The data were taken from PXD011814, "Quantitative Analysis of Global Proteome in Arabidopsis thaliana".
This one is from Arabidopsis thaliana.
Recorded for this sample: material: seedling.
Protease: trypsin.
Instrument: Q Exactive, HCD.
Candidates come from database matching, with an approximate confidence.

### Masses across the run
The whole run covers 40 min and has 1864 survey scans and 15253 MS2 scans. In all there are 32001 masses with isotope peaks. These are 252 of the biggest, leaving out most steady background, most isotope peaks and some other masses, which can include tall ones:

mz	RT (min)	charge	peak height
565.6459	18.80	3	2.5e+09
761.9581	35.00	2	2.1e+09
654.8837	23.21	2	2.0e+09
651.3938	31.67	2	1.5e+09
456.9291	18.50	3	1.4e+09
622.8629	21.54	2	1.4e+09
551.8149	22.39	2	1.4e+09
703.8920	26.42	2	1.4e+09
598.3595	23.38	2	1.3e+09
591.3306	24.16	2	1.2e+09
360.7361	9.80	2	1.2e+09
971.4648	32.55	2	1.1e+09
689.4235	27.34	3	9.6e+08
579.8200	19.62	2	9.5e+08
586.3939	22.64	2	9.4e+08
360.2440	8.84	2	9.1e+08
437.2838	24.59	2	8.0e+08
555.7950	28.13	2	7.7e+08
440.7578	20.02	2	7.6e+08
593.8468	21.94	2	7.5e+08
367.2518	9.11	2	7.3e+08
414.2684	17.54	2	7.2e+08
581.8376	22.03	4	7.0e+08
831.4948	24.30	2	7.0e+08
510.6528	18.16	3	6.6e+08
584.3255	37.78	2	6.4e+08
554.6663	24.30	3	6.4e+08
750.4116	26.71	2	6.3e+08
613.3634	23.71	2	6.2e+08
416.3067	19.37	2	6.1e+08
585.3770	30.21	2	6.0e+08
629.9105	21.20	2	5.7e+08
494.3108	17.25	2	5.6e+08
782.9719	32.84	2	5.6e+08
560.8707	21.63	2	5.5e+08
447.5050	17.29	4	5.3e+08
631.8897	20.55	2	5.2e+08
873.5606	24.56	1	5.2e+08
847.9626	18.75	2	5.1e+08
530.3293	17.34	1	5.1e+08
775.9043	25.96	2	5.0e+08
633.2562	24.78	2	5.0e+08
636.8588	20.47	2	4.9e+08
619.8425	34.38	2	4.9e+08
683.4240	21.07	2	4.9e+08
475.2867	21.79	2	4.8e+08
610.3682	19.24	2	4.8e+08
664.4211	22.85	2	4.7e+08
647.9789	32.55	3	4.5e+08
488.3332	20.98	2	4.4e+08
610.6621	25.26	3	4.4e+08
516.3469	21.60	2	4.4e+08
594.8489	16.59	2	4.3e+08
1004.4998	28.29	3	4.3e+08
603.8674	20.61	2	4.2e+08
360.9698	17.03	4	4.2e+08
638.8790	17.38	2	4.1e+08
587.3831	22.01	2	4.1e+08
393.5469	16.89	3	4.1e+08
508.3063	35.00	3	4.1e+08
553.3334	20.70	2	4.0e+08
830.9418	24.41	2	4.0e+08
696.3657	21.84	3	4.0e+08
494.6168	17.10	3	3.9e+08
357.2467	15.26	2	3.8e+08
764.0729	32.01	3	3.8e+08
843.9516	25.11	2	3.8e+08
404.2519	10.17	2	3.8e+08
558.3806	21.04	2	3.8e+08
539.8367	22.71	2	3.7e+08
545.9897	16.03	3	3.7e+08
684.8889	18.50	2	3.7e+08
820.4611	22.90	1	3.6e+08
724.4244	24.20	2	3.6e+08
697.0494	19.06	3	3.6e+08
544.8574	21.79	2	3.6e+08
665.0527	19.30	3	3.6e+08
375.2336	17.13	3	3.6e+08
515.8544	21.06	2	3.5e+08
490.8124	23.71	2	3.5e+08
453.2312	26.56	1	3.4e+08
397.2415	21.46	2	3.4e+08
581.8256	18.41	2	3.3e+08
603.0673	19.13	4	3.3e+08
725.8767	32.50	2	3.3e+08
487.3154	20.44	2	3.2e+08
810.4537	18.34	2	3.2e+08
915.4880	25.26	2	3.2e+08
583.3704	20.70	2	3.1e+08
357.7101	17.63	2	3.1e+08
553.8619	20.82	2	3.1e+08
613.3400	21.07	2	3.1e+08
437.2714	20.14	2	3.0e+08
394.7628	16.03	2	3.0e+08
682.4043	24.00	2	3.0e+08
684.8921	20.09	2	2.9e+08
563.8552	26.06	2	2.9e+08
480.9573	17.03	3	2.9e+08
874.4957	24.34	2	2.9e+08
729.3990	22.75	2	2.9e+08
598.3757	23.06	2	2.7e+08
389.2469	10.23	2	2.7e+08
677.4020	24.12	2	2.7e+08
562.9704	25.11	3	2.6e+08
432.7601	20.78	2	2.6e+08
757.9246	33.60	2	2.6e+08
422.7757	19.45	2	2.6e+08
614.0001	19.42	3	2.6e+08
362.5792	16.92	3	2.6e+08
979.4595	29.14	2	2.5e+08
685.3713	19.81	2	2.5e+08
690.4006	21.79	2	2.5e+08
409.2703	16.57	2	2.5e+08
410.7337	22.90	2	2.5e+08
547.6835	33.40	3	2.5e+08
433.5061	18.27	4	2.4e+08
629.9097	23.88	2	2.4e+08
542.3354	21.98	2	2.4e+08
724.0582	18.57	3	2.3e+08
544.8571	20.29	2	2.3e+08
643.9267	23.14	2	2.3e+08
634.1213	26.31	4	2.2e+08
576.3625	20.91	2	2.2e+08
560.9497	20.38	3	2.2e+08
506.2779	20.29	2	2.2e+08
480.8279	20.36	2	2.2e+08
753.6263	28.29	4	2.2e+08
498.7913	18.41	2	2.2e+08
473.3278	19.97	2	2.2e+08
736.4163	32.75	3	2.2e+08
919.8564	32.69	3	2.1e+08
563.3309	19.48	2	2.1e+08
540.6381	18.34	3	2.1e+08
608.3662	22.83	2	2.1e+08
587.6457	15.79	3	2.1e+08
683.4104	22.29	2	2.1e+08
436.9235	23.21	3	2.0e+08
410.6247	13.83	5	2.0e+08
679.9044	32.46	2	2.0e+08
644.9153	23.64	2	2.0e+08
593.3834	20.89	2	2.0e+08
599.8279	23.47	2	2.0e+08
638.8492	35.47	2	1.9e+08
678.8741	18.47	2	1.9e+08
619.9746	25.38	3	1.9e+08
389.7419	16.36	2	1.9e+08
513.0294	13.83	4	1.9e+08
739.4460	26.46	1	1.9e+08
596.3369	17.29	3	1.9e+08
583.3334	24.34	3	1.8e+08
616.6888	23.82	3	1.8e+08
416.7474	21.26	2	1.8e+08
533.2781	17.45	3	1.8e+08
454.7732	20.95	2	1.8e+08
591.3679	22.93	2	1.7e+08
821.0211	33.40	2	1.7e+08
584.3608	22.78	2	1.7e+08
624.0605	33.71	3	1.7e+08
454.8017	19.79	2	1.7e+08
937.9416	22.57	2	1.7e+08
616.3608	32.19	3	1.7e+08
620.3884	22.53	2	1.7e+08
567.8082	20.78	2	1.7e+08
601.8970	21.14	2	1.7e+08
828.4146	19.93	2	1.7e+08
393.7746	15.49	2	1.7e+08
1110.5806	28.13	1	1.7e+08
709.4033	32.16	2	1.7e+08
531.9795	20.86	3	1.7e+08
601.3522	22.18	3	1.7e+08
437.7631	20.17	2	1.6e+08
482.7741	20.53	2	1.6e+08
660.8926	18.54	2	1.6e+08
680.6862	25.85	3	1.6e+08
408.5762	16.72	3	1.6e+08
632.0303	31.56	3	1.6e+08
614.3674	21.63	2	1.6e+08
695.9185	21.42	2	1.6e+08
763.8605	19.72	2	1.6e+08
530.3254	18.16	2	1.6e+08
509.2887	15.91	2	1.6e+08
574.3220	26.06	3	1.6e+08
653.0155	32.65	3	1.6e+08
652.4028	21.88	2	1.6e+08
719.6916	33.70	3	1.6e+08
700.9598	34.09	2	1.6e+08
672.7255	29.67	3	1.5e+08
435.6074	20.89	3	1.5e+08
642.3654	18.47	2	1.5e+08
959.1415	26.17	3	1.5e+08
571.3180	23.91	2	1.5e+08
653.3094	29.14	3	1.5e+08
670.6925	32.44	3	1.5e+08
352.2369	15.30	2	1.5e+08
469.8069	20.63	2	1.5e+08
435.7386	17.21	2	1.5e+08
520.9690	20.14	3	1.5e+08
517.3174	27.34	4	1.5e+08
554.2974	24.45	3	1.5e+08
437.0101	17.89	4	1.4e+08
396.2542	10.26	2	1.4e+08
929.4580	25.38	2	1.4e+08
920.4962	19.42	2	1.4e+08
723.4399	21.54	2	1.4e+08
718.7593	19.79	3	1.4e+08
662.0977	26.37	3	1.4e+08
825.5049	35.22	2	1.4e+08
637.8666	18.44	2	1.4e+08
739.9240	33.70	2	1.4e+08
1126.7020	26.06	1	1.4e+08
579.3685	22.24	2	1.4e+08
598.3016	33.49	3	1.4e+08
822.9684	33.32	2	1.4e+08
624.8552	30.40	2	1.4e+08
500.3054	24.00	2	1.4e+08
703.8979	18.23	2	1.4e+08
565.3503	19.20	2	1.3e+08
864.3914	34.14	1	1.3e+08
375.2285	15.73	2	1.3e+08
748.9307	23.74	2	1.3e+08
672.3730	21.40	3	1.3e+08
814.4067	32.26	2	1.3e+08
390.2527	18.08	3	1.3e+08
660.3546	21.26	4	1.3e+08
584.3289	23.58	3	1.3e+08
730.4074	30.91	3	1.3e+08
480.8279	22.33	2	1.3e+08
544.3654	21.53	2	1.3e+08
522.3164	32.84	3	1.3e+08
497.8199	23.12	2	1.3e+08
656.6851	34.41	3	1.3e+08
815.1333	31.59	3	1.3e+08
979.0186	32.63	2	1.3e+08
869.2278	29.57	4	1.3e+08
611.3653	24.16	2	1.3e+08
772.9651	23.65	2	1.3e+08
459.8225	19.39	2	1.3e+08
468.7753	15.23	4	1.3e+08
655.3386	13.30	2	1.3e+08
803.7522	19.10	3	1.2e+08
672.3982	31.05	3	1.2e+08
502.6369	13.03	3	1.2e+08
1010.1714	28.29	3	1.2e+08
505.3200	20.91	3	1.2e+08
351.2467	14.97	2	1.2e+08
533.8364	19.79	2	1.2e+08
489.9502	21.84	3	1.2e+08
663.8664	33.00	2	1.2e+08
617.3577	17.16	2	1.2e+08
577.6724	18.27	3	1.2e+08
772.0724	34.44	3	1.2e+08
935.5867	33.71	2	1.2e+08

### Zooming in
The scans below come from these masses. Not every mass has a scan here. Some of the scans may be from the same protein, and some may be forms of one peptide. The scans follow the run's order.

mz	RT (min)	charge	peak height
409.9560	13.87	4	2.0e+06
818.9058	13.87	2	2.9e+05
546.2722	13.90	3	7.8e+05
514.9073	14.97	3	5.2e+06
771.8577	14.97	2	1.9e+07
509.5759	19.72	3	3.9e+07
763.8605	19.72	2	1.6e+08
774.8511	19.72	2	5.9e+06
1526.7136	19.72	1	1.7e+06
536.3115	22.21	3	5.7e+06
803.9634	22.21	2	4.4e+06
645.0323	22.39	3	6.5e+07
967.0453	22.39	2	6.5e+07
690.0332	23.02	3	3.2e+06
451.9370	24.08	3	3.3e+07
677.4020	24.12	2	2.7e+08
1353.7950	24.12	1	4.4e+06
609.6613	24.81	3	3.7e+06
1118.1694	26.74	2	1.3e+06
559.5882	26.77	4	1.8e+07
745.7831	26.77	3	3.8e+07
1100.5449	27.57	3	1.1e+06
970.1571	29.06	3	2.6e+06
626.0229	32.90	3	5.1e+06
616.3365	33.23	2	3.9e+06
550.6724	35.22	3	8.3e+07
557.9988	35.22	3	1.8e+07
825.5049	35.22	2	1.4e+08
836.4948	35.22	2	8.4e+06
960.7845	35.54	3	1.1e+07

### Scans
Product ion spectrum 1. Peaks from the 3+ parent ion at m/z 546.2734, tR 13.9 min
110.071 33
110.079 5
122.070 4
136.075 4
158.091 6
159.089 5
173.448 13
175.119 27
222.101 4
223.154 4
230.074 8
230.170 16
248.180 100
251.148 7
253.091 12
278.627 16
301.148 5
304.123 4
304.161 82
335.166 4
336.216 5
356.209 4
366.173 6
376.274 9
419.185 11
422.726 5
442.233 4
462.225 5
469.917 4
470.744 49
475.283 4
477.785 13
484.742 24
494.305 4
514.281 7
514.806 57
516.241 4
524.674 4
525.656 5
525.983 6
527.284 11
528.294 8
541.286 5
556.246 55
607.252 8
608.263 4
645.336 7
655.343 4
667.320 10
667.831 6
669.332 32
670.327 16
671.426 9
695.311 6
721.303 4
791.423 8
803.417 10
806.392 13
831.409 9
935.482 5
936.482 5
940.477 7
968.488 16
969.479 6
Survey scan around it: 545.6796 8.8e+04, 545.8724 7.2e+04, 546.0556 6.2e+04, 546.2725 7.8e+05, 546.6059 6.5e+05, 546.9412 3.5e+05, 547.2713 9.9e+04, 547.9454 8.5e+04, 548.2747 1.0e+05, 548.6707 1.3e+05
Annotation: 175.12 is y1 +R | 304.16 is y2 +E | 419.19 is y3 +D | 556.25 is y4 +H | 278.63 is y4(2+) | 669.33 is y5 +I | 335.17 is y5(2+) | 806.39 is y6 +H | 645.34 is b5 | 831.41 is b6 +W | 968.49 is b7 +H | 484.74 is b7(2+) | 541.29 is b8(2+) +I | 667.32 is b10(2+) +HD | 158.09 is y1-NH3 | 803.42 is a6 | 940.48 is a7 | 223.15 is int HI-CO | 251.15 is int HI | 253.09 is int HD | 366.17 is int IHD | 110.07 is H immonium | 159.09 is W immonium | 230.17 is whole tag
Sequence: [+229.1629]-GGDVSWHIHDER
Probability correct: 0.99
From: Aminomethyltransferase, mitochondrial (GDCST, O65396)

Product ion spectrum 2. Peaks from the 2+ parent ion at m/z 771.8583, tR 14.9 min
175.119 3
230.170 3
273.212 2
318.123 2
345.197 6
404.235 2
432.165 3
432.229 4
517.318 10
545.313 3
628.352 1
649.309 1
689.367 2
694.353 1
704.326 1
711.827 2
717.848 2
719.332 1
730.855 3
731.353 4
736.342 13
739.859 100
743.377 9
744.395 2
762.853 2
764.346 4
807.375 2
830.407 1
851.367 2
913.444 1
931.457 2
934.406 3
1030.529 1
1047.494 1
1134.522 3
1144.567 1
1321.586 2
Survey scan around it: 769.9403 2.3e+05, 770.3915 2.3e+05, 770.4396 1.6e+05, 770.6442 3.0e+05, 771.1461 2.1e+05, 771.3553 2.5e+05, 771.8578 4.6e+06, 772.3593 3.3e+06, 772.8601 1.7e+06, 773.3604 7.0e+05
Annotation: 175.12 is y1 +R | 649.31 is y5 | 736.34 is y6 +S | 851.37 is y7 +D | 345.20 is b1 +[+229.1629]-D | 432.23 is b2 +S | 545.31 is b3 +I | 807.38 is b5 +M[+15.9949]D | 318.12 is y2-NH3 | 432.17 is y3-NH3 | 934.41 is y8-CH4SO | 1047.49 is y9-CH4SO | 1134.52 is y10-CH4SO | 628.35 is b4-CH4SO | 743.38 is b5-CH4SO | 830.41 is b6-CH4SO | 931.46 is b7-CH4SO | 1030.53 is b8-CH4SO | 1144.57 is b9-CH4SO | 404.24 is a2 | 517.32 is a3 | 739.86 is parent-CH4SO(2+) | 762.85 is parent-H2O(2+) | 230.17 is whole tag
Sequence: [+229.1629]-DSIM[+15.9949]DSTVNC[+57.0215]R
Probability correct: 0.99
From: Aminomethyltransferase, mitochondrial (GDCST, O65396)

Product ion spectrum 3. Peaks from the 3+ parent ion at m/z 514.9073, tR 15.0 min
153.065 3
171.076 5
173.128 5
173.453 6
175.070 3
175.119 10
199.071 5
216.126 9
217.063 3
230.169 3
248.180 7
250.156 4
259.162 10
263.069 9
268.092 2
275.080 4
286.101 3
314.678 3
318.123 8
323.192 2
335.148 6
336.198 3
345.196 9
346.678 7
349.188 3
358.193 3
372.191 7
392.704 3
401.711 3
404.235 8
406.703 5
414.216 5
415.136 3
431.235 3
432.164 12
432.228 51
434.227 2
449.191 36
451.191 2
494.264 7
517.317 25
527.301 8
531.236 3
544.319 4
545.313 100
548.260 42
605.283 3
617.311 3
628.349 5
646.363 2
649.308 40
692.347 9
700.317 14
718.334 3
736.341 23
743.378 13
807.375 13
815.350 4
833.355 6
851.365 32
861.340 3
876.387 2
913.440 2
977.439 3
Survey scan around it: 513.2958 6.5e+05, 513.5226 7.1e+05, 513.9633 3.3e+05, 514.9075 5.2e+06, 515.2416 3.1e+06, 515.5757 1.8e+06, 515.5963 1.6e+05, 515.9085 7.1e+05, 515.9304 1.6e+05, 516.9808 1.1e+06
The same neutral mass as scan 2, at another charge and at about the same time. Recurring here: that scan's b1, b2, b3, b5, y1, y5, y6 and y7.
Annotation: 175.12 is y1 +R | 335.15 is y2 +C[+57.0215] | 449.19 is y3 +N | 548.26 is y4 +V | 649.31 is y5 +T | 736.34 is y6 +S | 851.37 is y7 +D | 345.20 is b1 +[+229.1629]-D | 432.23 is b2 +S | 545.31 is b3 +I | 692.35 is b4 +M[+15.9949] | 807.38 is b5 +D | 318.12 is y2-NH3 | 432.16 is y3-NH3 | 531.24 is y4-NH3 | 718.33 is y6-H2O | 833.36 is y7-H2O | 414.22 is b2-H2O | 527.30 is b3-H2O | 628.35 is b4-CH4SO | 743.38 is b5-CH4SO | 977.44 is b7-H2O | 404.24 is a2 | 517.32 is a3 | 263.07 is int M[+15.9949]D | 275.08 is int NC[+57.0215] | 230.17 is whole tag
Sequence: [+229.1629]-DSIM[+15.9949]DSTVNC[+57.0215]R
Probability correct: 0.99
From: Aminomethyltransferase, mitochondrial (GDCST, O65396)

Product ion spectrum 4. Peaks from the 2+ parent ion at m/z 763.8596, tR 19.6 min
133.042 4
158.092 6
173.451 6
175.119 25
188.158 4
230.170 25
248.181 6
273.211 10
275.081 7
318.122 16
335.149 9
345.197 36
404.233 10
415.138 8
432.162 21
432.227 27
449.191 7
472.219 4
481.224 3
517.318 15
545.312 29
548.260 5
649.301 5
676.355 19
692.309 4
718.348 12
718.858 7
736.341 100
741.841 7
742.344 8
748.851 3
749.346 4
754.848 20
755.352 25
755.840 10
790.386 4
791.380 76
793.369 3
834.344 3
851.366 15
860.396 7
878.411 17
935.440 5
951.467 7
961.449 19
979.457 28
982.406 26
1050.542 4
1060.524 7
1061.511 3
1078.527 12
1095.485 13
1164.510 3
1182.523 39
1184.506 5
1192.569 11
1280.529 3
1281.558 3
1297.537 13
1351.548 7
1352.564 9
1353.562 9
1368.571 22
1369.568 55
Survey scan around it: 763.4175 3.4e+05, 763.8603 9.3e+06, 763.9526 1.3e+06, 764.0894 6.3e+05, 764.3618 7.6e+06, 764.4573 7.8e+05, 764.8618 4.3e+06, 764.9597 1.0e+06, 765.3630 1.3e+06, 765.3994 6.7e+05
Against scan 3, this peptide measures about 16.00 Da lighter. The peaks in common include that scan's b3, y1, y2, y3, y4, y5, y6 and y7. Shifted by that mass: scan 3's b4 to 676.36, b5 to 791.38.
Annotation: 175.12 is y1 +R | 335.15 is y2 +C[+57.0215] | 449.19 is y3 +N | 548.26 is y4 +V | 649.30 is y5 +T | 736.34 is y6 +S | 851.37 is y7 +D | 982.41 is y8 +M | 1095.49 is y9 +I | 1182.52 is y10 +S | 345.20 is b1 +[+229.1629]-D | 432.23 is b2 +S | 545.31 is b3 +I | 676.36 is b4 +M | 791.38 is b5 +D | 878.41 is b6 +S | 979.46 is b7 +T | 1078.53 is b8 +V | 1192.57 is b9 +N | 158.09 is y1-NH3 | 318.12 is y2-NH3 | 432.16 is y3-NH3 | 834.34 is y7-NH3 | 1164.51 is y10-H2O | 860.40 is b6-H2O | 961.45 is b7-H2O | 1060.52 is b8-H2O | 404.23 is a2 | 517.32 is a3 | 951.47 is a7 | 754.85 is parent-H2O(2+) | 755.35 is parent-NH3(2+) | 275.08 is int NC[+57.0215] | 133.04 is C(cam) immonium | 230.17 is whole tag
Sequence: [+229.1629]-DSIMDSTVNC[+57.0215]R
Probability correct: 0.99
From: Aminomethyltransferase, mitochondrial (GDCST, O65396)

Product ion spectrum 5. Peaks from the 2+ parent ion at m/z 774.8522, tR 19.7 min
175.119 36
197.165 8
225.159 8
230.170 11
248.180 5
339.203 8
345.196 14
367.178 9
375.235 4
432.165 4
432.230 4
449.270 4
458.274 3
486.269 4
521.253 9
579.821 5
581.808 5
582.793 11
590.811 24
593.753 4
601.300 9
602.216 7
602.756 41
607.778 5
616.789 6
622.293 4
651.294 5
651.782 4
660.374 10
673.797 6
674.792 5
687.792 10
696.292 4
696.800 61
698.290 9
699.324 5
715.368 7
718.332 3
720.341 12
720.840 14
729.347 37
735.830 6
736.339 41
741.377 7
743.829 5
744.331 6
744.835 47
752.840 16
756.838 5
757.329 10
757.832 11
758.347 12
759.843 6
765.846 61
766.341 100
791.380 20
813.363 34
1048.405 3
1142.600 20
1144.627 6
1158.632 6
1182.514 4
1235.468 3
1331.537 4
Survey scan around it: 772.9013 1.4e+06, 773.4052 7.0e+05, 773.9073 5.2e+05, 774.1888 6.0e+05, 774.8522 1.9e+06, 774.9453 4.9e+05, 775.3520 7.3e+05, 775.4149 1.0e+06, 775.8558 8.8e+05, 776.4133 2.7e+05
Annotation: none
Sequence: unidentified

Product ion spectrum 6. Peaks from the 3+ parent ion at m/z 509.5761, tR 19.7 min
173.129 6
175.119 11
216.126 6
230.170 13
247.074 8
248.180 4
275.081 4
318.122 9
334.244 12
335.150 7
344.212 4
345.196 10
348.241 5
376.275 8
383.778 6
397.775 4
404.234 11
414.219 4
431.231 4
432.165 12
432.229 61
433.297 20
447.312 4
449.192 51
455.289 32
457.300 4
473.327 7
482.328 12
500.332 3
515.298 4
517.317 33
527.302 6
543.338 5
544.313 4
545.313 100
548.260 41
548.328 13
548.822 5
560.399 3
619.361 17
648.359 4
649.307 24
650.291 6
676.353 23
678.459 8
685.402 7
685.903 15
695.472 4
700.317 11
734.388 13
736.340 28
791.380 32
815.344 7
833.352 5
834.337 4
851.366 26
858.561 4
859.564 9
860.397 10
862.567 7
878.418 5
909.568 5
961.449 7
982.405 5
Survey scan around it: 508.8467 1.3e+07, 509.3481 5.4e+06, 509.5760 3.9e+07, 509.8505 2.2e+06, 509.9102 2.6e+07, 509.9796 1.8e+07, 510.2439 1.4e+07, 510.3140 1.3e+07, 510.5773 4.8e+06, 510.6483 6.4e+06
The same neutral mass as scan 4, at another charge and at about the same time. Shared peaks include scan 4's y1, y2, y3, y4, y5, y6, y7 and y8.
Annotation: 175.12 is y1 +R | 335.15 is y2 +C[+57.0215] | 449.19 is y3 +N | 548.26 is y4 +V | 649.31 is y5 +T | 736.34 is y6 +S | 851.37 is y7 +D | 982.41 is y8 +M | 345.20 is b1 +[+229.1629]-D | 432.23 is b2 +S | 545.31 is b3 +I | 676.35 is b4 +M | 791.38 is b5 +D | 878.42 is b6 +S | 318.12 is y2-NH3 | 432.17 is y3-NH3 | 833.35 is y7-H2O | 834.34 is y7-NH3 | 414.22 is b2-H2O | 527.30 is b3-H2O | 860.40 is b6-H2O | 961.45 is b7-H2O | 404.23 is a2 | 517.32 is a3 | 648.36 is a4 | 247.07 is int MD | 275.08 is int NC[+57.0215] | 230.17 is whole tag
Sequence: [+229.1629]-DSIMDSTVNC[+57.0215]R
Probability correct: 0.99
From: Aminomethyltransferase, mitochondrial (GDCST, O65396)
Probably co-isolated: [+229.1629]-RLPVVDADGK[+229.1629] (3+), giving 376.28 is y1 | 433.30 is y2 | 548.33 is y3 | 619.36 is y4 | 695.47 is b4 | 734.39 is y5 | 909.57 is b6

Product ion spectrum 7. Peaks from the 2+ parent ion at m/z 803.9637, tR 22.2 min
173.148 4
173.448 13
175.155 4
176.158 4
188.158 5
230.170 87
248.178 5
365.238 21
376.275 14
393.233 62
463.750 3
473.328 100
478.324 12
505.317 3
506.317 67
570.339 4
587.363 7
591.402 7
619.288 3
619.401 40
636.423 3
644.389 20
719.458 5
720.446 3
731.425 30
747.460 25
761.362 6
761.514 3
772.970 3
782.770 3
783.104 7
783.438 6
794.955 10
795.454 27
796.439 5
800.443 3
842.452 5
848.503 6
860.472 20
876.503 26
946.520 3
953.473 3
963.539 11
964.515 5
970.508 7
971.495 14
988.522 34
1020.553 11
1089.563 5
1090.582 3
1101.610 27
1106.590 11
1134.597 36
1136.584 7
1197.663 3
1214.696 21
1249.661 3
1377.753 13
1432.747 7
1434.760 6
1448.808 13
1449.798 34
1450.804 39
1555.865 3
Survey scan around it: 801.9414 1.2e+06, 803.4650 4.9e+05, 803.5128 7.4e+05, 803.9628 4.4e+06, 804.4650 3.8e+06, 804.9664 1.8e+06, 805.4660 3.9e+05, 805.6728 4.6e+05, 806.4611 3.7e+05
Annotation: 376.28 is y1 +K[+229.1629] | 473.33 is y2 +P | 644.39 is y4 +GN | 731.43 is y5 +S | 860.47 is y6 +E | 988.52 is y7 +Q | 1101.61 is y8 +I | 1214.70 is y9 +L | 393.23 is b1 +[+229.1629]-Y | 506.32 is b2 +L | 619.40 is b3 +I | 747.46 is b4 +Q | 876.50 is b5 +E | 963.54 is b6 +S | 1020.55 is b7 +G | 1134.60 is b8 +N | 570.34 is y3-NH3 | 842.45 is y6-H2O | 970.51 is y7-H2O | 971.50 is y7-NH3 | 1197.66 is y9-NH3 | 365.24 is a1 | 478.32 is a2 | 591.40 is a3 | 848.50 is a5 | 794.96 is parent-H2O(2+) | 795.45 is parent-NH3(2+) | 230.17 is whole tag
Sequence: [+229.1629]-YLIQESGNPK[+229.1629]
Probability correct: 0.99
From: Transportin-1 (TRN1, Q8H0U4)

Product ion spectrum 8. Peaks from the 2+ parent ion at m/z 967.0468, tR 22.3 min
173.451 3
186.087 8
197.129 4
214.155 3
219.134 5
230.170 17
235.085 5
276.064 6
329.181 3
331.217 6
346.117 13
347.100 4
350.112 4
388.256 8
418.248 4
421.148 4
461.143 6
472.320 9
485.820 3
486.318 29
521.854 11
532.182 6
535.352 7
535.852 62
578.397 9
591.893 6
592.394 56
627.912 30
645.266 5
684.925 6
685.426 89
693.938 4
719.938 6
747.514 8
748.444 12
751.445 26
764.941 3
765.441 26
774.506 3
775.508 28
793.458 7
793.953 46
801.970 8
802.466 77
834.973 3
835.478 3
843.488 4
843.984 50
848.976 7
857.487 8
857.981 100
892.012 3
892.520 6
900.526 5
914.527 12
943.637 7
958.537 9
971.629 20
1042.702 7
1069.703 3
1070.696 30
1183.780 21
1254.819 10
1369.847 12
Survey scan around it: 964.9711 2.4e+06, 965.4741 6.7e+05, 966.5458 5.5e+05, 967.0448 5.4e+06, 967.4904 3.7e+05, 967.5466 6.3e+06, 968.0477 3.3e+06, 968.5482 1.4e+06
Annotation: 219.13 is y2 +IS | 331.22 is b1 +[+229.1629]-T | 418.25 is b2 +S | 775.51 is b3 +K[+229.1629] | 971.63 is b5 +PV | 1070.70 is b6 +V | 1183.78 is b7 +I | 592.39 is b7(2+) | 1254.82 is b8 +A | 627.91 is b8(2+) | 1369.85 is b9 +D | 685.43 is b9(2+) | 765.44 is b10(2+) +C[+57.0215] | 793.95 is b11(2+) +G | 857.98 is b12(2+) +Q | 914.53 is b13(2+) +I | 329.18 is y3-H2O | 848.98 is b12-H2O(2+) | 747.51 is a3 | 943.64 is a5 | 1042.70 is a6 | 958.54 is parent-NH3(2+) | 186.09 is int GQ | 197.13 is int PV | 276.06 is int DC[+57.0215] | 346.12 is int C[+57.0215]GQ | 347.10 is int ADC[+57.0215] | 461.14 is int DC[+57.0215]GQ | 230.17 is whole tag
Sequence: [+229.1629]-TSK[+229.1629]PVVIADC[+57.0215]GQIS
Probability correct: 0.99
From: Peptidyl-prolyl cis-trans isomerase CYP19-1 (CYP19-1, Q38900)

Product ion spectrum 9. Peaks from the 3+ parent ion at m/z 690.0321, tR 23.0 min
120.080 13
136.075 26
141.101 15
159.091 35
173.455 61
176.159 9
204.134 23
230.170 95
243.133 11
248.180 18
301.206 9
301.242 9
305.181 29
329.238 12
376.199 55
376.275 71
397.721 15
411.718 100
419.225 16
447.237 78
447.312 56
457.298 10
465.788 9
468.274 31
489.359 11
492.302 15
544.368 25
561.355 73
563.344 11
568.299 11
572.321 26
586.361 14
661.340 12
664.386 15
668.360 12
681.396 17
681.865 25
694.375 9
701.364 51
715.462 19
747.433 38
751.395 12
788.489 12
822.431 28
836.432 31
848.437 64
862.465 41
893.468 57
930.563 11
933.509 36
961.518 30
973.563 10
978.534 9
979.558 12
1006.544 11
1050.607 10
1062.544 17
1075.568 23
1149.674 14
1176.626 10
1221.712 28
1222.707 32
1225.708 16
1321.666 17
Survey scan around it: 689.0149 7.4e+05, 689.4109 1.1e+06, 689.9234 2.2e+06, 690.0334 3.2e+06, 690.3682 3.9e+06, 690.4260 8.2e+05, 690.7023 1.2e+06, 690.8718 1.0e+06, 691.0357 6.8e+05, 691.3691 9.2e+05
Annotation: 376.28 is y1 +K[+229.1629] | 447.31 is y2 +A | 561.36 is y3 +N | 747.43 is y4 +W | 862.47 is y5 +D | 933.51 is y6 +A | 1062.54 is y7 +E | 468.27 is b2 +[+229.1629]-HT | 694.38 is b4 +PE | 751.40 is b5 +G | 376.20 is b5(2+) | 822.43 is b6 +A | 411.72 is b6(2+) | 893.47 is b7 +A | 447.24 is b7(2+) | 1006.54 is b8 +L | 568.30 is b9(2+) +E | 1321.67 is b11 +AD | 661.34 is b11(2+) | 243.13 is int LE | 159.09 is W immonium | 230.17 is whole tag
Sequence: [+229.1629]-HTPEGAALEADWNAK[+229.1629]
Probability correct: 0.99
From: Transketolase-2, chloroplastic (TKL-2, F4IW47)

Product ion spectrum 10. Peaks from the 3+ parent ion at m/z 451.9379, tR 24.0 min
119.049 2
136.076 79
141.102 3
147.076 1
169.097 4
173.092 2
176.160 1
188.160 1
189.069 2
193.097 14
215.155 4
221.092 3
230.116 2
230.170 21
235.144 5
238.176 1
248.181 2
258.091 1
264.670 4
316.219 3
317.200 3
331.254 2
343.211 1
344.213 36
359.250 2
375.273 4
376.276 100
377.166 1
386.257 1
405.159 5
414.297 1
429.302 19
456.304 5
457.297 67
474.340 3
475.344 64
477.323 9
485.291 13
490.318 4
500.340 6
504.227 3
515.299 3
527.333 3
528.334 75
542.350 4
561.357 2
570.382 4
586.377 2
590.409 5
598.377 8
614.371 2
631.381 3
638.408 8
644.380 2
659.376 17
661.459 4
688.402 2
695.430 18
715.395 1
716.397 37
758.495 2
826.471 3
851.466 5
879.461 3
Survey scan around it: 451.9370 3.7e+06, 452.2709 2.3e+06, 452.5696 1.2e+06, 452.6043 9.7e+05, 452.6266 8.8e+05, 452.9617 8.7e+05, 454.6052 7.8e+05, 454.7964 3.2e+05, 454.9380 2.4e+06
Annotation: 376.28 is y1 +K[+229.1629] | 475.34 is y2 +V | 238.18 is y2(2+) | 638.41 is y3 +Y | 695.43 is y4 +G | 826.47 is y5 +M | 344.21 is b1 +[+229.1629]-N | 457.30 is b2 +I | 528.33 is b3 +A | 659.38 is b4 +M | 716.40 is b5 +G | 879.46 is b6 +Y | 359.25 is y1-NH3 | 316.22 is a1 | 429.30 is a2 | 500.34 is a3 | 631.38 is a4 | 688.40 is a5 | 851.47 is a6 | 189.07 is int MG | 193.10 is int GY-CO | 221.09 is int GY | 136.08 is Y immonium | 230.17 is whole tag
Sequence: [+229.1629]-NIAMGYVK[+229.1629]
Probability correct: 0.99
From: Aminomethyltransferase, mitochondrial (GDCST, O65396)
Probably co-isolated: [+229.1629]-SPAIPALTK[+229.1629] (3+), giving 477.32 is y2 | 485.29 is b3 | 590.41 is y3 | 598.38 is b4 | 758.50 is y5

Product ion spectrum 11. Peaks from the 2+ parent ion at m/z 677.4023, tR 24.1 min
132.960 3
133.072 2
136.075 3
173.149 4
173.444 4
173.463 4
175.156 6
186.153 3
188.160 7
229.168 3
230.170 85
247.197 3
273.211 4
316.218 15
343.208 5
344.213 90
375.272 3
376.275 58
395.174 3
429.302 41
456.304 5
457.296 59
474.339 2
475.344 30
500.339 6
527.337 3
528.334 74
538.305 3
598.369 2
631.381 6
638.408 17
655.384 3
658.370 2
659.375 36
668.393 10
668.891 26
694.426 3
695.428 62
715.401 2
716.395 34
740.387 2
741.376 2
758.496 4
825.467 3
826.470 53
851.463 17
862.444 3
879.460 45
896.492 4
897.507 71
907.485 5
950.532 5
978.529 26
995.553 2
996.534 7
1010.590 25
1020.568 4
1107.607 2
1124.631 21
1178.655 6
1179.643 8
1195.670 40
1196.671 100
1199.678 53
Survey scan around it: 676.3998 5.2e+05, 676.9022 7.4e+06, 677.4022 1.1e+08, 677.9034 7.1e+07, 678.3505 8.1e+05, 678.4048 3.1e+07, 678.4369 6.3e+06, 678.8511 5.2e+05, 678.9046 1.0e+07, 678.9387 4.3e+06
The same neutral mass as scan 10, in a different charge state and at about the same time. Recurring here: scan 10's b4, b5, b6, y1, y2, y3, y4 and y5.
Annotation: 376.28 is y1 +K[+229.1629] | 475.34 is y2 +V | 638.41 is y3 +Y | 695.43 is y4 +G | 826.47 is y5 +M | 897.51 is y6 +A | 1010.59 is y7 +I | 344.21 is b1 +[+229.1629]-N | 457.30 is b2 +I | 528.33 is b3 +A | 659.38 is b4 +M | 716.40 is b5 +G | 879.46 is b6 +Y | 978.53 is b7 +V | 316.22 is a1 | 429.30 is a2 | 500.34 is a3 | 631.38 is a4 | 851.46 is a6 | 950.53 is a7 | 668.39 is parent-H2O(2+) | 668.89 is parent-NH3(2+) | 136.08 is Y immonium | 230.17 is whole tag
Sequence: [+229.1629]-NIAMGYVK[+229.1629]
Probability correct: 0.99
From: Aminomethyltransferase, mitochondrial (GDCST, O65396)

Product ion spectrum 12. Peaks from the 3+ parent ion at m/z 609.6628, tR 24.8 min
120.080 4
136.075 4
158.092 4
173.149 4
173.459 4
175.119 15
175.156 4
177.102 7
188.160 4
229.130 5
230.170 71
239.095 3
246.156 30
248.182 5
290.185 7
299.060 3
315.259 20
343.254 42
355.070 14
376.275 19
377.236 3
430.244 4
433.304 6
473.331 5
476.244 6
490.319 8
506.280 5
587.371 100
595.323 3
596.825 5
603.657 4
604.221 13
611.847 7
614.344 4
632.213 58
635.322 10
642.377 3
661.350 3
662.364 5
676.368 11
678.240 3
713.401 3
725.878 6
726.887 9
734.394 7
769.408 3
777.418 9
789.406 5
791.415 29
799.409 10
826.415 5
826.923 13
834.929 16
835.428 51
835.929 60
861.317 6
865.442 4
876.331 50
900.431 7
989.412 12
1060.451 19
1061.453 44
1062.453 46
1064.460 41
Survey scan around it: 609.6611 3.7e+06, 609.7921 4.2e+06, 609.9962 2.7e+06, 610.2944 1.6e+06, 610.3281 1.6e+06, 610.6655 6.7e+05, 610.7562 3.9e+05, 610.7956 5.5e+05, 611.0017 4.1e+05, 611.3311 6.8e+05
Annotation: 175.12 is y1 +R | 246.16 is y2 +A | 476.24 is y4 +TE | 596.83 is y8(2+) | 661.35 is y9(2+) +E | 725.88 is y10(2+) +E | 377.24 is b1 +[+229.1629]-F | 506.28 is b2 +E | 635.32 is b3 +E | 734.39 is b4 +V | 865.44 is b5 +M | 611.85 is b6(2+) +K[+229.1629] | 676.37 is b7(2+) +E | 726.89 is b8(2+) +T | 791.42 is b9(2+) +E | 826.92 is b10(2+) +A | 158.09 is y1-NH3 | 229.13 is y2-NH3 | 603.66 is parent-H2O(3+) | 120.08 is F immonium | 230.17 is whole tag
Sequence: [+229.1629]-FEEVMK[+229.1629]ETEAR
Probability correct: 0.99
From: hypothetical protein (AT9943_LOCUS8791, A0A7G2EE50)

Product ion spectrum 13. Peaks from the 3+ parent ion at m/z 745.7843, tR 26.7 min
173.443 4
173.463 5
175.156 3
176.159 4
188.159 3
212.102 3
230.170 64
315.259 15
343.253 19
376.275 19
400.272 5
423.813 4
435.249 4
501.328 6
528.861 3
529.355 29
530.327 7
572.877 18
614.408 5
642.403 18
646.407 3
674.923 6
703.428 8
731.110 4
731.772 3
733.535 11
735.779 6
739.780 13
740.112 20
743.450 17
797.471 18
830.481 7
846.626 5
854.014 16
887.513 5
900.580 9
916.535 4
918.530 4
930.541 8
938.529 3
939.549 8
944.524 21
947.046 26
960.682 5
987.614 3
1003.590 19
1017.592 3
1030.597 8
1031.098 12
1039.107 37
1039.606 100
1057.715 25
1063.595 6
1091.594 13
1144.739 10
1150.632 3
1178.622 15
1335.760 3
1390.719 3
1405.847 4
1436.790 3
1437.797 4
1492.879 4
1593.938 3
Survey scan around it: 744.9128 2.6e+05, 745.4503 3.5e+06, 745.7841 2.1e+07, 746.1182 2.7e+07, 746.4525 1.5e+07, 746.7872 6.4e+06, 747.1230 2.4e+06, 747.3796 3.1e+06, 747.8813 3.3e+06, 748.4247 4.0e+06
Annotation: 376.28 is y1 +K[+229.1629] | 733.54 is y2 +K[+229.1629] | 846.63 is y3 +L | 423.81 is y3(2+) | 1057.72 is y5 +PN | 529.36 is y5(2+) | 1144.74 is y6 +S | 572.88 is y6(2+) | 646.41 is y7(2+) +F | 674.92 is y8(2+) +G | 1405.85 is y9 +G | 703.43 is y9(2+) | 1492.88 is y10 +S | 1593.94 is y11 +T | 797.47 is y11(2+) | 854.01 is y12(2+) +I | 918.53 is y13(2+) +E | 947.05 is y14(2+) +G | 343.25 is b1 +[+229.1629]-I | 400.27 is b2 +G | 642.40 is b4 +EI | 743.45 is b5 +T | 830.48 is b6 +S | 887.51 is b7 +G | 944.52 is b8 +G | 1091.59 is b9 +F | 1178.62 is b10 +S | 930.54 is b14(2+) | 938.53 is y14-NH3(2+) | 315.26 is a1 | 501.33 is a3 | 614.41 is a4 | 916.54 is a8 | 1063.60 is a9 | 1150.63 is a10 | 739.78 is parent-H2O(3+) | 740.11 is parent-NH3(3+) | 212.10 is int PN | 230.17 is whole tag
Sequence: [+229.1629]-IGEITSGGFSPNLK[+229.1629]K[+229.1629]
Probability correct: 0.99
From: Aminomethyltransferase, mitochondrial (GDCST, O65396)

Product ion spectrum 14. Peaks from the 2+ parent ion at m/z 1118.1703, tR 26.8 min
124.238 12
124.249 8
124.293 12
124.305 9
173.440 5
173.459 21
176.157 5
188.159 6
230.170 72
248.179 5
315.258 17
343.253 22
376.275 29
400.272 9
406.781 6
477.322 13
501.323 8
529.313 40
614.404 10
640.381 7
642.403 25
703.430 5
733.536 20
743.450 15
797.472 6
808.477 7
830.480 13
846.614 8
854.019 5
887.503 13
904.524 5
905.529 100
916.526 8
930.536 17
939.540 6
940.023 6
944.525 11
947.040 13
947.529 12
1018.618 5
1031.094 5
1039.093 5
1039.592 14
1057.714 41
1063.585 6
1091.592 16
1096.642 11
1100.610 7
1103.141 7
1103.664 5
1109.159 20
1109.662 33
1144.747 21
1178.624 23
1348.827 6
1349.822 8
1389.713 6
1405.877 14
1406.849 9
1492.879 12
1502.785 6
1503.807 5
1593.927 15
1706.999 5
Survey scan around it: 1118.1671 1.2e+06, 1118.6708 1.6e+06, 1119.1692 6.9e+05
The same neutral mass as scan 13, at another charge and at about the same time. Shared peaks include scan 13's y6, y9, y9(2+), y10, y11, y11(2+), y12(2+) and y14(2+).
Annotation: 376.28 is y1 +K[+229.1629] | 733.54 is y2 +K[+229.1629] | 846.61 is y3 +L | 1057.71 is y5 +PN | 1144.75 is y6 +S | 1348.83 is y8 +GF | 1405.88 is y9 +G | 703.43 is y9(2+) | 1492.88 is y10 +S | 1593.93 is y11 +T | 797.47 is y11(2+) | 1707.00 is y12 +I | 854.02 is y12(2+) | 947.04 is y14(2+) +GE | 343.25 is b1 +[+229.1629]-I | 400.27 is b2 +G | 529.31 is b3 +E | 642.40 is b4 +I | 743.45 is b5 +T | 830.48 is b6 +S | 887.50 is b7 +G | 944.53 is b8 +G | 1091.59 is b9 +F | 1178.62 is b10 +S | 1389.71 is b12 +PN | 1502.79 is b13 +L | 930.54 is b14(2+) +K[+229.1629] | 315.26 is a1 | 501.32 is a3 | 614.40 is a4 | 916.53 is a8 | 1109.16 is parent-H2O(2+) | 1109.66 is parent-NH3(2+) | 230.17 is whole tag | 1349.82 is y8 13C
Sequence: [+229.1629]-IGEITSGGFSPNLK[+229.1629]K[+229.1629]
Probability correct: 0.99
From: Aminomethyltransferase, mitochondrial (GDCST, O65396)

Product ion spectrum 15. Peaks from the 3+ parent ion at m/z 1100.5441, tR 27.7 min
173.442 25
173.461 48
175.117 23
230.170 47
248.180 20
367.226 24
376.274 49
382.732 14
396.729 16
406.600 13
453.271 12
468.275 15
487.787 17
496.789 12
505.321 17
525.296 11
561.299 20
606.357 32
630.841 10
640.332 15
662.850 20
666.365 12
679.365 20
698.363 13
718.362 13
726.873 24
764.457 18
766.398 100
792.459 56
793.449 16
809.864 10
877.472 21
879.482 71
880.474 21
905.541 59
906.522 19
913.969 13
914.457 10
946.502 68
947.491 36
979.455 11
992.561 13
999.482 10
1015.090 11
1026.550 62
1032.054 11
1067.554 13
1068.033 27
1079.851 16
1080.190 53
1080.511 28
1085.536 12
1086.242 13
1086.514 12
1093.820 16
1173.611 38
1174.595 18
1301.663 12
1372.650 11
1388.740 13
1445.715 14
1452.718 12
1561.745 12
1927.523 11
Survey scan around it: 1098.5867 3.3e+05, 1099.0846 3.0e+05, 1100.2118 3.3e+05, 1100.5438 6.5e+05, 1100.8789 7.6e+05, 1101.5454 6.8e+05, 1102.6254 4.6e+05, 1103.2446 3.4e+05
Annotation: 376.27 is y1 +K[+229.1629] | 505.32 is y2 +E | 606.36 is y3 +T | 766.40 is y4 +C[+57.0215] | 879.48 is y5 +I | 1026.55 is y6 +F | 1173.61 is y7 +F | 1301.66 is y8 +Q | 1445.72 is y10 +GS | 1080.51 is y18(2+) | 367.23 is b1 +[+229.1629]-H | 468.28 is b2 +T | 525.30 is b3 +G | 679.37 is b5 +PG | 792.46 is b6 +I | 396.73 is b6(2+) | 905.54 is b7 +L | 453.27 is b7(2+) | 992.56 is b8 +S | 496.79 is b8(2+) | 662.85 is b11(2+) +M[+15.9949]AN | 698.36 is b12(2+) +A | 1452.72 is b13 +G | 726.87 is b13(2+) | 999.48 is b19(2+) | 979.46 is y16-NH3(2+) | 487.79 is b8-H2O(2+) | 561.30 is b9-H2O(2+) | 1388.74 is b13-CH4SO | 718.36 is b13-NH3(2+) | 764.46 is a6 | 230.17 is whole tag
Sequence: [+229.1629]-HTGPGILSM[+15.9949]ANAGANTN[+0.9840]GSQFFIC[+57.0215]TEK[+229.1629] at M+1
Probability correct: 0.80
Runners-up: [+229.1629]-HTGPGILSM[+15.9949]ANAGAN[+0.9840]TNGSQFFIC[+57.0215]TEK[+229.1629] at M+1 (0.10)
From: Peptidyl-prolyl cis-trans isomerase CYP19-1 (CYP19-1, Q38900)

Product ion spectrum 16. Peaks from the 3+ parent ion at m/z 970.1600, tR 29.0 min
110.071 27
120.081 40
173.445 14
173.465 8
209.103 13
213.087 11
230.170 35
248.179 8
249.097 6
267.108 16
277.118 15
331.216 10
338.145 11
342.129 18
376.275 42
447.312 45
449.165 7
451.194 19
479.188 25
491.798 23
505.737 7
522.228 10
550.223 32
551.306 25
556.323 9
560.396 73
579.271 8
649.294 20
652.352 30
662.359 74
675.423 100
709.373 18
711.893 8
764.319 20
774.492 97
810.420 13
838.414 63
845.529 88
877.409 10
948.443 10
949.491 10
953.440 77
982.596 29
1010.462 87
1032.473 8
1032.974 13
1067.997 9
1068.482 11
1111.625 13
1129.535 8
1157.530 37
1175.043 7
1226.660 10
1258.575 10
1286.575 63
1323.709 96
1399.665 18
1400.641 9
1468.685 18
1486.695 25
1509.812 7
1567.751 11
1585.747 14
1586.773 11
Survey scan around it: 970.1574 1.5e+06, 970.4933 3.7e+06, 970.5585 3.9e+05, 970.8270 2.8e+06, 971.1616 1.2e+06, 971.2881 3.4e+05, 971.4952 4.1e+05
Annotation: 376.28 is y1 +K[+229.1629] | 447.31 is y2 +A | 560.40 is y3 +L | 675.42 is y4 +D | 774.49 is y5 +V | 845.53 is y6 +A | 982.60 is y7 +H | 491.80 is y7(2+) | 1111.63 is y8 +E | 556.32 is y8(2+) | 1226.66 is y9 +D | 1323.71 is y10 +P | 662.36 is y10(2+) | 711.89 is y11(2+) +V | 1509.81 is y12 +S | 331.22 is b1 +[+229.1629]-T | 551.31 is b3 +GY | 652.35 is b4 +T | 709.37 is b5 +G | 838.41 is b6 +E | 953.44 is b7 +D | 1010.46 is b8 +G | 1157.53 is b9 +F | 1286.58 is b10 +E | 1399.67 is b11 +I | 1486.70 is b12 +S | 1585.75 is b13 +V | 1032.47 is b17(2+) | 1068.00 is b18(2+) +A | 1175.04 is b20(2+) +VD | 1468.69 is b12-H2O | 1567.75 is b13-H2O | 810.42 is a6 | 1129.54 is a9 | 1258.58 is a10 | 209.10 is int HA | 213.09 is int PD | 249.10 is int EH-H2O | 267.11 is int EH | 277.12 is int FE | 338.15 is int EHA | 342.13 is int PDE | 449.17 is int EDGF | 479.19 is int PDEH | 550.22 is int PDEHA | 649.29 is int PDEHAV | 110.07 is H immonium | 120.08 is F immonium | 230.17 is whole tag | 1032.97 is b17(2+) 13C
Sequence: [+229.1629]-TGYTGEDGFEISVPDEHAVDLAK[+229.1629]
Probability correct: 0.99
From: Aminomethyltransferase, mitochondrial (GDCST, O65396)

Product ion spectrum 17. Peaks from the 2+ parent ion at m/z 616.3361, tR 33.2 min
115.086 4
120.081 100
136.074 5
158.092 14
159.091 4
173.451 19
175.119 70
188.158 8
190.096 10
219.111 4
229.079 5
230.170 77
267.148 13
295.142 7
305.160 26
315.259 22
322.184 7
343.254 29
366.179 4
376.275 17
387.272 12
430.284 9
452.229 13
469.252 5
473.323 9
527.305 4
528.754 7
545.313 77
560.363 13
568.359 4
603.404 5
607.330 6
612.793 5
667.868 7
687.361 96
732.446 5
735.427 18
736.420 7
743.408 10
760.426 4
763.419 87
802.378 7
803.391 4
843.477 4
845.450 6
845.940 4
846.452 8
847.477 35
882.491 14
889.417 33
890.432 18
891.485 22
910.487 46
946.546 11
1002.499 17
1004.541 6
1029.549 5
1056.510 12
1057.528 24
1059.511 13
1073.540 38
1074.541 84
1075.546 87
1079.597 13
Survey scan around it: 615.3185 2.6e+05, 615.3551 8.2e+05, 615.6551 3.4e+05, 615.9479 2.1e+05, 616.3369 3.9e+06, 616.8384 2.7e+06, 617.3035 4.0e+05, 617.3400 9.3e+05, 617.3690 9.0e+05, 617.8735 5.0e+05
Annotation: 175.12 is y1 +R | 322.18 is y2 +F | 469.25 is y3 +F | 687.36 is y5 +AF | 889.42 is y7 +SD | 343.25 is b1 +[+229.1629]-L | 430.28 is b2 +S | 545.31 is b3 +D | 763.42 is b5 +AF | 910.49 is b6 +F | 158.09 is y1-NH3 | 305.16 is y2-NH3 | 452.23 is y3-NH3 | 527.31 is b3-H2O | 315.26 is a1 | 735.43 is a5 | 882.49 is a6 | 607.33 is parent-H2O(2+) | 219.11 is int AF | 267.15 is int FF-CO | 295.14 is int FF | 366.18 is int AFF | 120.08 is F immonium | 230.17 is whole tag
Sequence: [+229.1629]-LSDAFFFR
Probability correct: 0.99
From: Pentatricopeptide repeat-containing protein At4g35850, mitochondrial (At4g35850, Q8VYR5)

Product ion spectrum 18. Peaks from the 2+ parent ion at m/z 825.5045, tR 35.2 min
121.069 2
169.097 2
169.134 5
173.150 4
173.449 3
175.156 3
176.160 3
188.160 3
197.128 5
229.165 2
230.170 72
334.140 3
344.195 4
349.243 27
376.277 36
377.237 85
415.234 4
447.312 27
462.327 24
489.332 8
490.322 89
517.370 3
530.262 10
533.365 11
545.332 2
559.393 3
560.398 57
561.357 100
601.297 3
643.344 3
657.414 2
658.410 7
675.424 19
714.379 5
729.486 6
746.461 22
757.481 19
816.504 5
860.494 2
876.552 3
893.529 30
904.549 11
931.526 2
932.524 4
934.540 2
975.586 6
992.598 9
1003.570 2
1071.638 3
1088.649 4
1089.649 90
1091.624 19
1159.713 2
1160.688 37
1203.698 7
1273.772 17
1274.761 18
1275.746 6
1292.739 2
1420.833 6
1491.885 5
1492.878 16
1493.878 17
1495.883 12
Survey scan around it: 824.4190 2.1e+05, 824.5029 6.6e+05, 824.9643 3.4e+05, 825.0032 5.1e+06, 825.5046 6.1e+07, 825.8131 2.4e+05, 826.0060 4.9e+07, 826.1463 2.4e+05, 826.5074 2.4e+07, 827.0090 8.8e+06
Annotation: 376.28 is y1 +K[+229.1629] | 447.31 is y2 +A | 560.40 is y3 +L | 675.42 is y4 +D | 746.46 is y5 +A | 893.53 is y6 +F | 992.60 is y7 +V | 1089.65 is y8 +P | 545.33 is y8(2+) | 1160.69 is y9 +A | 1273.77 is y10 +I | 377.24 is b1 +[+229.1629]-F | 490.32 is b2 +I | 561.36 is b3 +A | 658.41 is b4 +P | 757.48 is b5 +V | 904.55 is b6 +F | 975.59 is b7 +A | 1203.70 is b9 +DL | 657.41 is y4-H2O | 1071.64 is y8-H2O | 349.24 is a1 | 462.33 is a2 | 533.37 is a3 | 729.49 is a5 | 876.55 is a6 | 816.50 is parent-H2O(2+) | 169.10 is int AP | 169.13 is int PV-CO | 197.13 is int PV | 334.14 is int FAD | 344.20 is int PVF | 415.23 is int APVF | 530.26 is int PVFAD | 643.34 is int PVFADL | 230.17 is whole tag
Sequence: [+229.1629]-FIAPVFADLAK[+229.1629]
Probability correct: 0.99
From: Thioredoxin H3 (TRX3, Q42403)

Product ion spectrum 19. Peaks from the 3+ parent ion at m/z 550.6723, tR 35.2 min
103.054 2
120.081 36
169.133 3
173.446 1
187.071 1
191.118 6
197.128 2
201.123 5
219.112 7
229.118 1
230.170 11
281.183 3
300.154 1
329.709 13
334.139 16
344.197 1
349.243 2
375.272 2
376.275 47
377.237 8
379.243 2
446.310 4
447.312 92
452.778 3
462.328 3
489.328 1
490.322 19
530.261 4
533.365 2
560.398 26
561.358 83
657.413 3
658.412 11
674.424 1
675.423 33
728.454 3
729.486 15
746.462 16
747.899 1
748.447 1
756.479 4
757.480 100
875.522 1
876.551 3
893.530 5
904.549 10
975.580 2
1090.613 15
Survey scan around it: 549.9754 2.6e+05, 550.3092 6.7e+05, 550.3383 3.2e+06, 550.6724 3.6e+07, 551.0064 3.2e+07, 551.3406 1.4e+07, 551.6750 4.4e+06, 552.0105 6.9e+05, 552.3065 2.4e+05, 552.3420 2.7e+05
The same neutral mass as scan 18, in a different charge state and at about the same time. The peaks in common include that scan's b6, b7, y1, y2, y3, y4, y5 and y6.
Annotation: 376.28 is y1 +K[+229.1629] | 447.31 is y2 +A | 560.40 is y3 +L | 675.42 is y4 +D | 746.46 is y5 +A | 893.53 is y6 +F | 377.24 is b1 +[+229.1629]-F | 490.32 is b2 +I | 561.36 is b3 +A | 658.41 is b4 +P | 757.48 is b5 +V | 904.55 is b6 +F | 975.58 is b7 +A | 1090.61 is b8 +D | 657.41 is y4-H2O | 728.45 is y5-H2O | 875.52 is y6-H2O | 349.24 is a1 | 462.33 is a2 | 533.37 is a3 | 729.49 is a5 | 876.55 is a6 | 169.13 is int PV-CO | 187.07 is int AD | 191.12 is int FA-CO | 197.13 is int PV | 201.12 is int DL-CO | 219.11 is int FA | 229.12 is int DL | 300.15 is int ADL | 334.14 is int FAD | 344.20 is int PVF | 530.26 is int PVFAD | 120.08 is F immonium | 230.17 is whole tag
Sequence: [+229.1629]-FIAPVFADLAK[+229.1629]
Probability correct: 0.99
From: Thioredoxin H3 (TRX3, Q42403)

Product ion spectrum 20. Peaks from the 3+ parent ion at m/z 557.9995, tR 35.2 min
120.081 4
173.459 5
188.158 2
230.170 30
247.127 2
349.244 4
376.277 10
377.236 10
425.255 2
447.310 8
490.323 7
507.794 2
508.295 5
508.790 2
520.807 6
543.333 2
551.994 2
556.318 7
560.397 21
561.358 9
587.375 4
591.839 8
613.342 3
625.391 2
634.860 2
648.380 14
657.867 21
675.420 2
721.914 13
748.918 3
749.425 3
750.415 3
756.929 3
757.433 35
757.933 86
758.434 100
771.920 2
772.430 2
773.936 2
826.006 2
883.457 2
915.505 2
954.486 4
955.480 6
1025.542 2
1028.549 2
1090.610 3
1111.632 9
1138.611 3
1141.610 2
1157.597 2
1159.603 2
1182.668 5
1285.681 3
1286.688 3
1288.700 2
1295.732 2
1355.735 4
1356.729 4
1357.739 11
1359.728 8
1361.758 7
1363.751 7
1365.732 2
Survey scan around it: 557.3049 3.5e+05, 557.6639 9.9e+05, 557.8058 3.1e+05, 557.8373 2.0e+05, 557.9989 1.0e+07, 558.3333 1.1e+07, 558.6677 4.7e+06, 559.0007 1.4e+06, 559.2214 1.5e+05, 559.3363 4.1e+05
Compared with scan 19, this peptide measures about 21.98 Da heavier. The peaks in common include scan 19's b1, b2, b3, y1, y2 and y3. Shifted by that mass: scan 19's y6 to 915.51.
Annotation: 376.28 is y1 +K[+229.1629] | 447.31 is y2 +A | 560.40 is y3 +L | 915.51 is y6 +FAD[+21.9819] | 507.79 is y7(2+) +V | 1111.63 is y8 +P | 556.32 is y8(2+) | 1182.67 is y9 +A | 591.84 is y9(2+) | 648.38 is y10(2+) +I | 377.24 is b1 +[+229.1629]-F | 490.32 is b2 +I | 561.36 is b3 +A | 349.24 is a1 | 551.99 is parent-H2O(3+) | 120.08 is F immonium | 230.17 is whole tag
Sequence: [+229.1629]-FIAPVFADLAK[+229.1629] + a sodium ion in place of a proton (+21.982 Da) (site open)
Probability correct: 0.90
From: Thioredoxin H3 (TRX3, Q42403)

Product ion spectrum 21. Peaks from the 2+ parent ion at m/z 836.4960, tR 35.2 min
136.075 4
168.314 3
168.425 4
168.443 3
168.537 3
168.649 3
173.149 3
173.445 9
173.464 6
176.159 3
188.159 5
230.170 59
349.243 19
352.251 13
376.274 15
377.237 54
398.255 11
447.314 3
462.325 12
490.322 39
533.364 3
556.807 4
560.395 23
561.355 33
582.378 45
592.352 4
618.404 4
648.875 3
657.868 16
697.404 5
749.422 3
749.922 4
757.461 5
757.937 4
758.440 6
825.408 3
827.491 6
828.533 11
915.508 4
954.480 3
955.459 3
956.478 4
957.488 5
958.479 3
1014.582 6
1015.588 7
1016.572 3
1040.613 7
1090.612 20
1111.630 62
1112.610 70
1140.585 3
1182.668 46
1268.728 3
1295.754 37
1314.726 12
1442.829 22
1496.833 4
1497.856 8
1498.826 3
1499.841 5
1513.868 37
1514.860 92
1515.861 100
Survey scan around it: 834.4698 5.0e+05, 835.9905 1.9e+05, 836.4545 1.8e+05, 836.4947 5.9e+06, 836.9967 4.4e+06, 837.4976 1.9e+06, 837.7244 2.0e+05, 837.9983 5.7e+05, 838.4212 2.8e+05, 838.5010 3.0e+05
The same neutral mass as scan 20, in a different charge state and at about the same time. The peaks in common include scan 20's b2, b3, y1, y2, y3, y6, y8 and y9.
Annotation: 376.27 is y1 +K[+229.1629] | 447.31 is y2 +A | 560.40 is y3 +L | 697.40 is y4 +D[+21.9819] | 915.51 is y6 +FA | 1014.58 is y7 +V | 1111.63 is y8 +P | 1182.67 is y9 +A | 1295.75 is y10 +I | 377.24 is b1 +[+229.1629]-F | 490.32 is b2 +I | 561.36 is b3 +A | 349.24 is a1 | 462.33 is a2 | 533.36 is a3 | 827.49 is parent-H2O(2+) | 230.17 is whole tag | 1015.59 is y7 13C
Sequence: [+229.1629]-FIAPVFADLAK[+229.1629] plus a sodium ion in place of a proton (+21.982 Da), site not determined
Probability correct: 0.90
From: Thioredoxin H3 (TRX3, Q42403)

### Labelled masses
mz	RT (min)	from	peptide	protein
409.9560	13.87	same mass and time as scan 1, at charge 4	[+229.1629]-GGDVSWHIHDER	GDCST
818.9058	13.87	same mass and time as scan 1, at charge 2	[+229.1629]-GGDVSWHIHDER	GDCST
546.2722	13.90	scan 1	[+229.1629]-GGDVSWHIHDER	GDCST
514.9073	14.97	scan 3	[+229.1629]-DSIM[+15.9949]DSTVNC[+57.0215]R	GDCST
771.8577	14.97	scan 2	[+229.1629]-DSIM[+15.9949]DSTVNC[+57.0215]R	GDCST
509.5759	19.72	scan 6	[+229.1629]-DSIMDSTVNC[+57.0215]R	GDCST
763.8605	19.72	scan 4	[+229.1629]-DSIMDSTVNC[+57.0215]R	GDCST
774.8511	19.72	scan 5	not assigned	-
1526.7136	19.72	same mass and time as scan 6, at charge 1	[+229.1629]-DSIMDSTVNC[+57.0215]R	GDCST
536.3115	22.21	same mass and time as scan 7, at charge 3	[+229.1629]-YLIQESGNPK[+229.1629]	TRN1
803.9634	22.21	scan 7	[+229.1629]-YLIQESGNPK[+229.1629]	TRN1
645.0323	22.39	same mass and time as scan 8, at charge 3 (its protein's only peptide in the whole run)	[+229.1629]-TSK[+229.1629]PVVIADC[+57.0215]GQIS	CYP19-1 (rests on one peptide)
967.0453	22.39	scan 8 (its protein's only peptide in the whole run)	[+229.1629]-TSK[+229.1629]PVVIADC[+57.0215]GQIS	CYP19-1 (rests on one peptide)
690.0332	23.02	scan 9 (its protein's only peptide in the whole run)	[+229.1629]-HTPEGAALEADWNAK[+229.1629]	TKL-2 (rests on one peptide)
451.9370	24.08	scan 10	[+229.1629]-NIAMGYVK[+229.1629]	GDCST
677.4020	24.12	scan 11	[+229.1629]-NIAMGYVK[+229.1629]	GDCST
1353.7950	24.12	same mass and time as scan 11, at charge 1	[+229.1629]-NIAMGYVK[+229.1629]	GDCST
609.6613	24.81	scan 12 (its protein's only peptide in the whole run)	[+229.1629]-FEEVMK[+229.1629]ETEAR	hypothetical protein (A0A7G2EE50) (rests on one peptide)
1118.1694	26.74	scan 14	[+229.1629]-IGEITSGGFSPNLK[+229.1629]K[+229.1629]	GDCST
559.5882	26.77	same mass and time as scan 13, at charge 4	[+229.1629]-IGEITSGGFSPNLK[+229.1629]K[+229.1629]	GDCST
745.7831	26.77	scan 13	[+229.1629]-IGEITSGGFSPNLK[+229.1629]K[+229.1629]	GDCST
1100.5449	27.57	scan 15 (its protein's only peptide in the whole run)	[+229.1629]-HTGPGILSM[+15.9949]ANAGANTN[+0.9840]GSQFFIC[+57.0215]TEK[+229.1629] at M+1 (uncertain)	CYP19-1 (rests on one peptide)
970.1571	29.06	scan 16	[+229.1629]-TGYTGEDGFEISVPDEHAVDLAK[+229.1629]	GDCST
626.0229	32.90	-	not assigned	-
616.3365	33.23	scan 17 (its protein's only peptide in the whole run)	[+229.1629]-LSDAFFFR	At4g35850 (rests on one peptide)
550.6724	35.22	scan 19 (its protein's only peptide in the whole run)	[+229.1629]-FIAPVFADLAK[+229.1629]	TRX3 (rests on one peptide)
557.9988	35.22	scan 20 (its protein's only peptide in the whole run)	[+229.1629]-FIAPVFADLAK[+229.1629] + a sodium ion in place of a proton (+21.982 Da) (site open)	TRX3 (rests on one peptide)
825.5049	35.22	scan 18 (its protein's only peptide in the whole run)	[+229.1629]-FIAPVFADLAK[+229.1629]	TRX3 (rests on one peptide)
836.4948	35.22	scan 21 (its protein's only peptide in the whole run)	[+229.1629]-FIAPVFADLAK[+229.1629] + a sodium ion in place of a proton (+21.982 Da) (site open)	TRX3 (rests on one peptide)
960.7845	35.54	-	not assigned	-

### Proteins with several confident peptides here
- Scans 1, 2, 3, 4, 6, 10, 11, 13, 14 and 16: 5 peptides of Aminomethyltransferase, mitochondrial (GDCST, O65396). These scans cover residues 66-76, 170-181, 226-248 and 349-371 of its 408 residues.
- Scans 8 and 15: 2 peptides of Peptidyl-prolyl cis-trans isomerase CYP19-1 (CYP19-1, Q38900). These scans cover residues 100-126 and 160-173 of its 173 residues.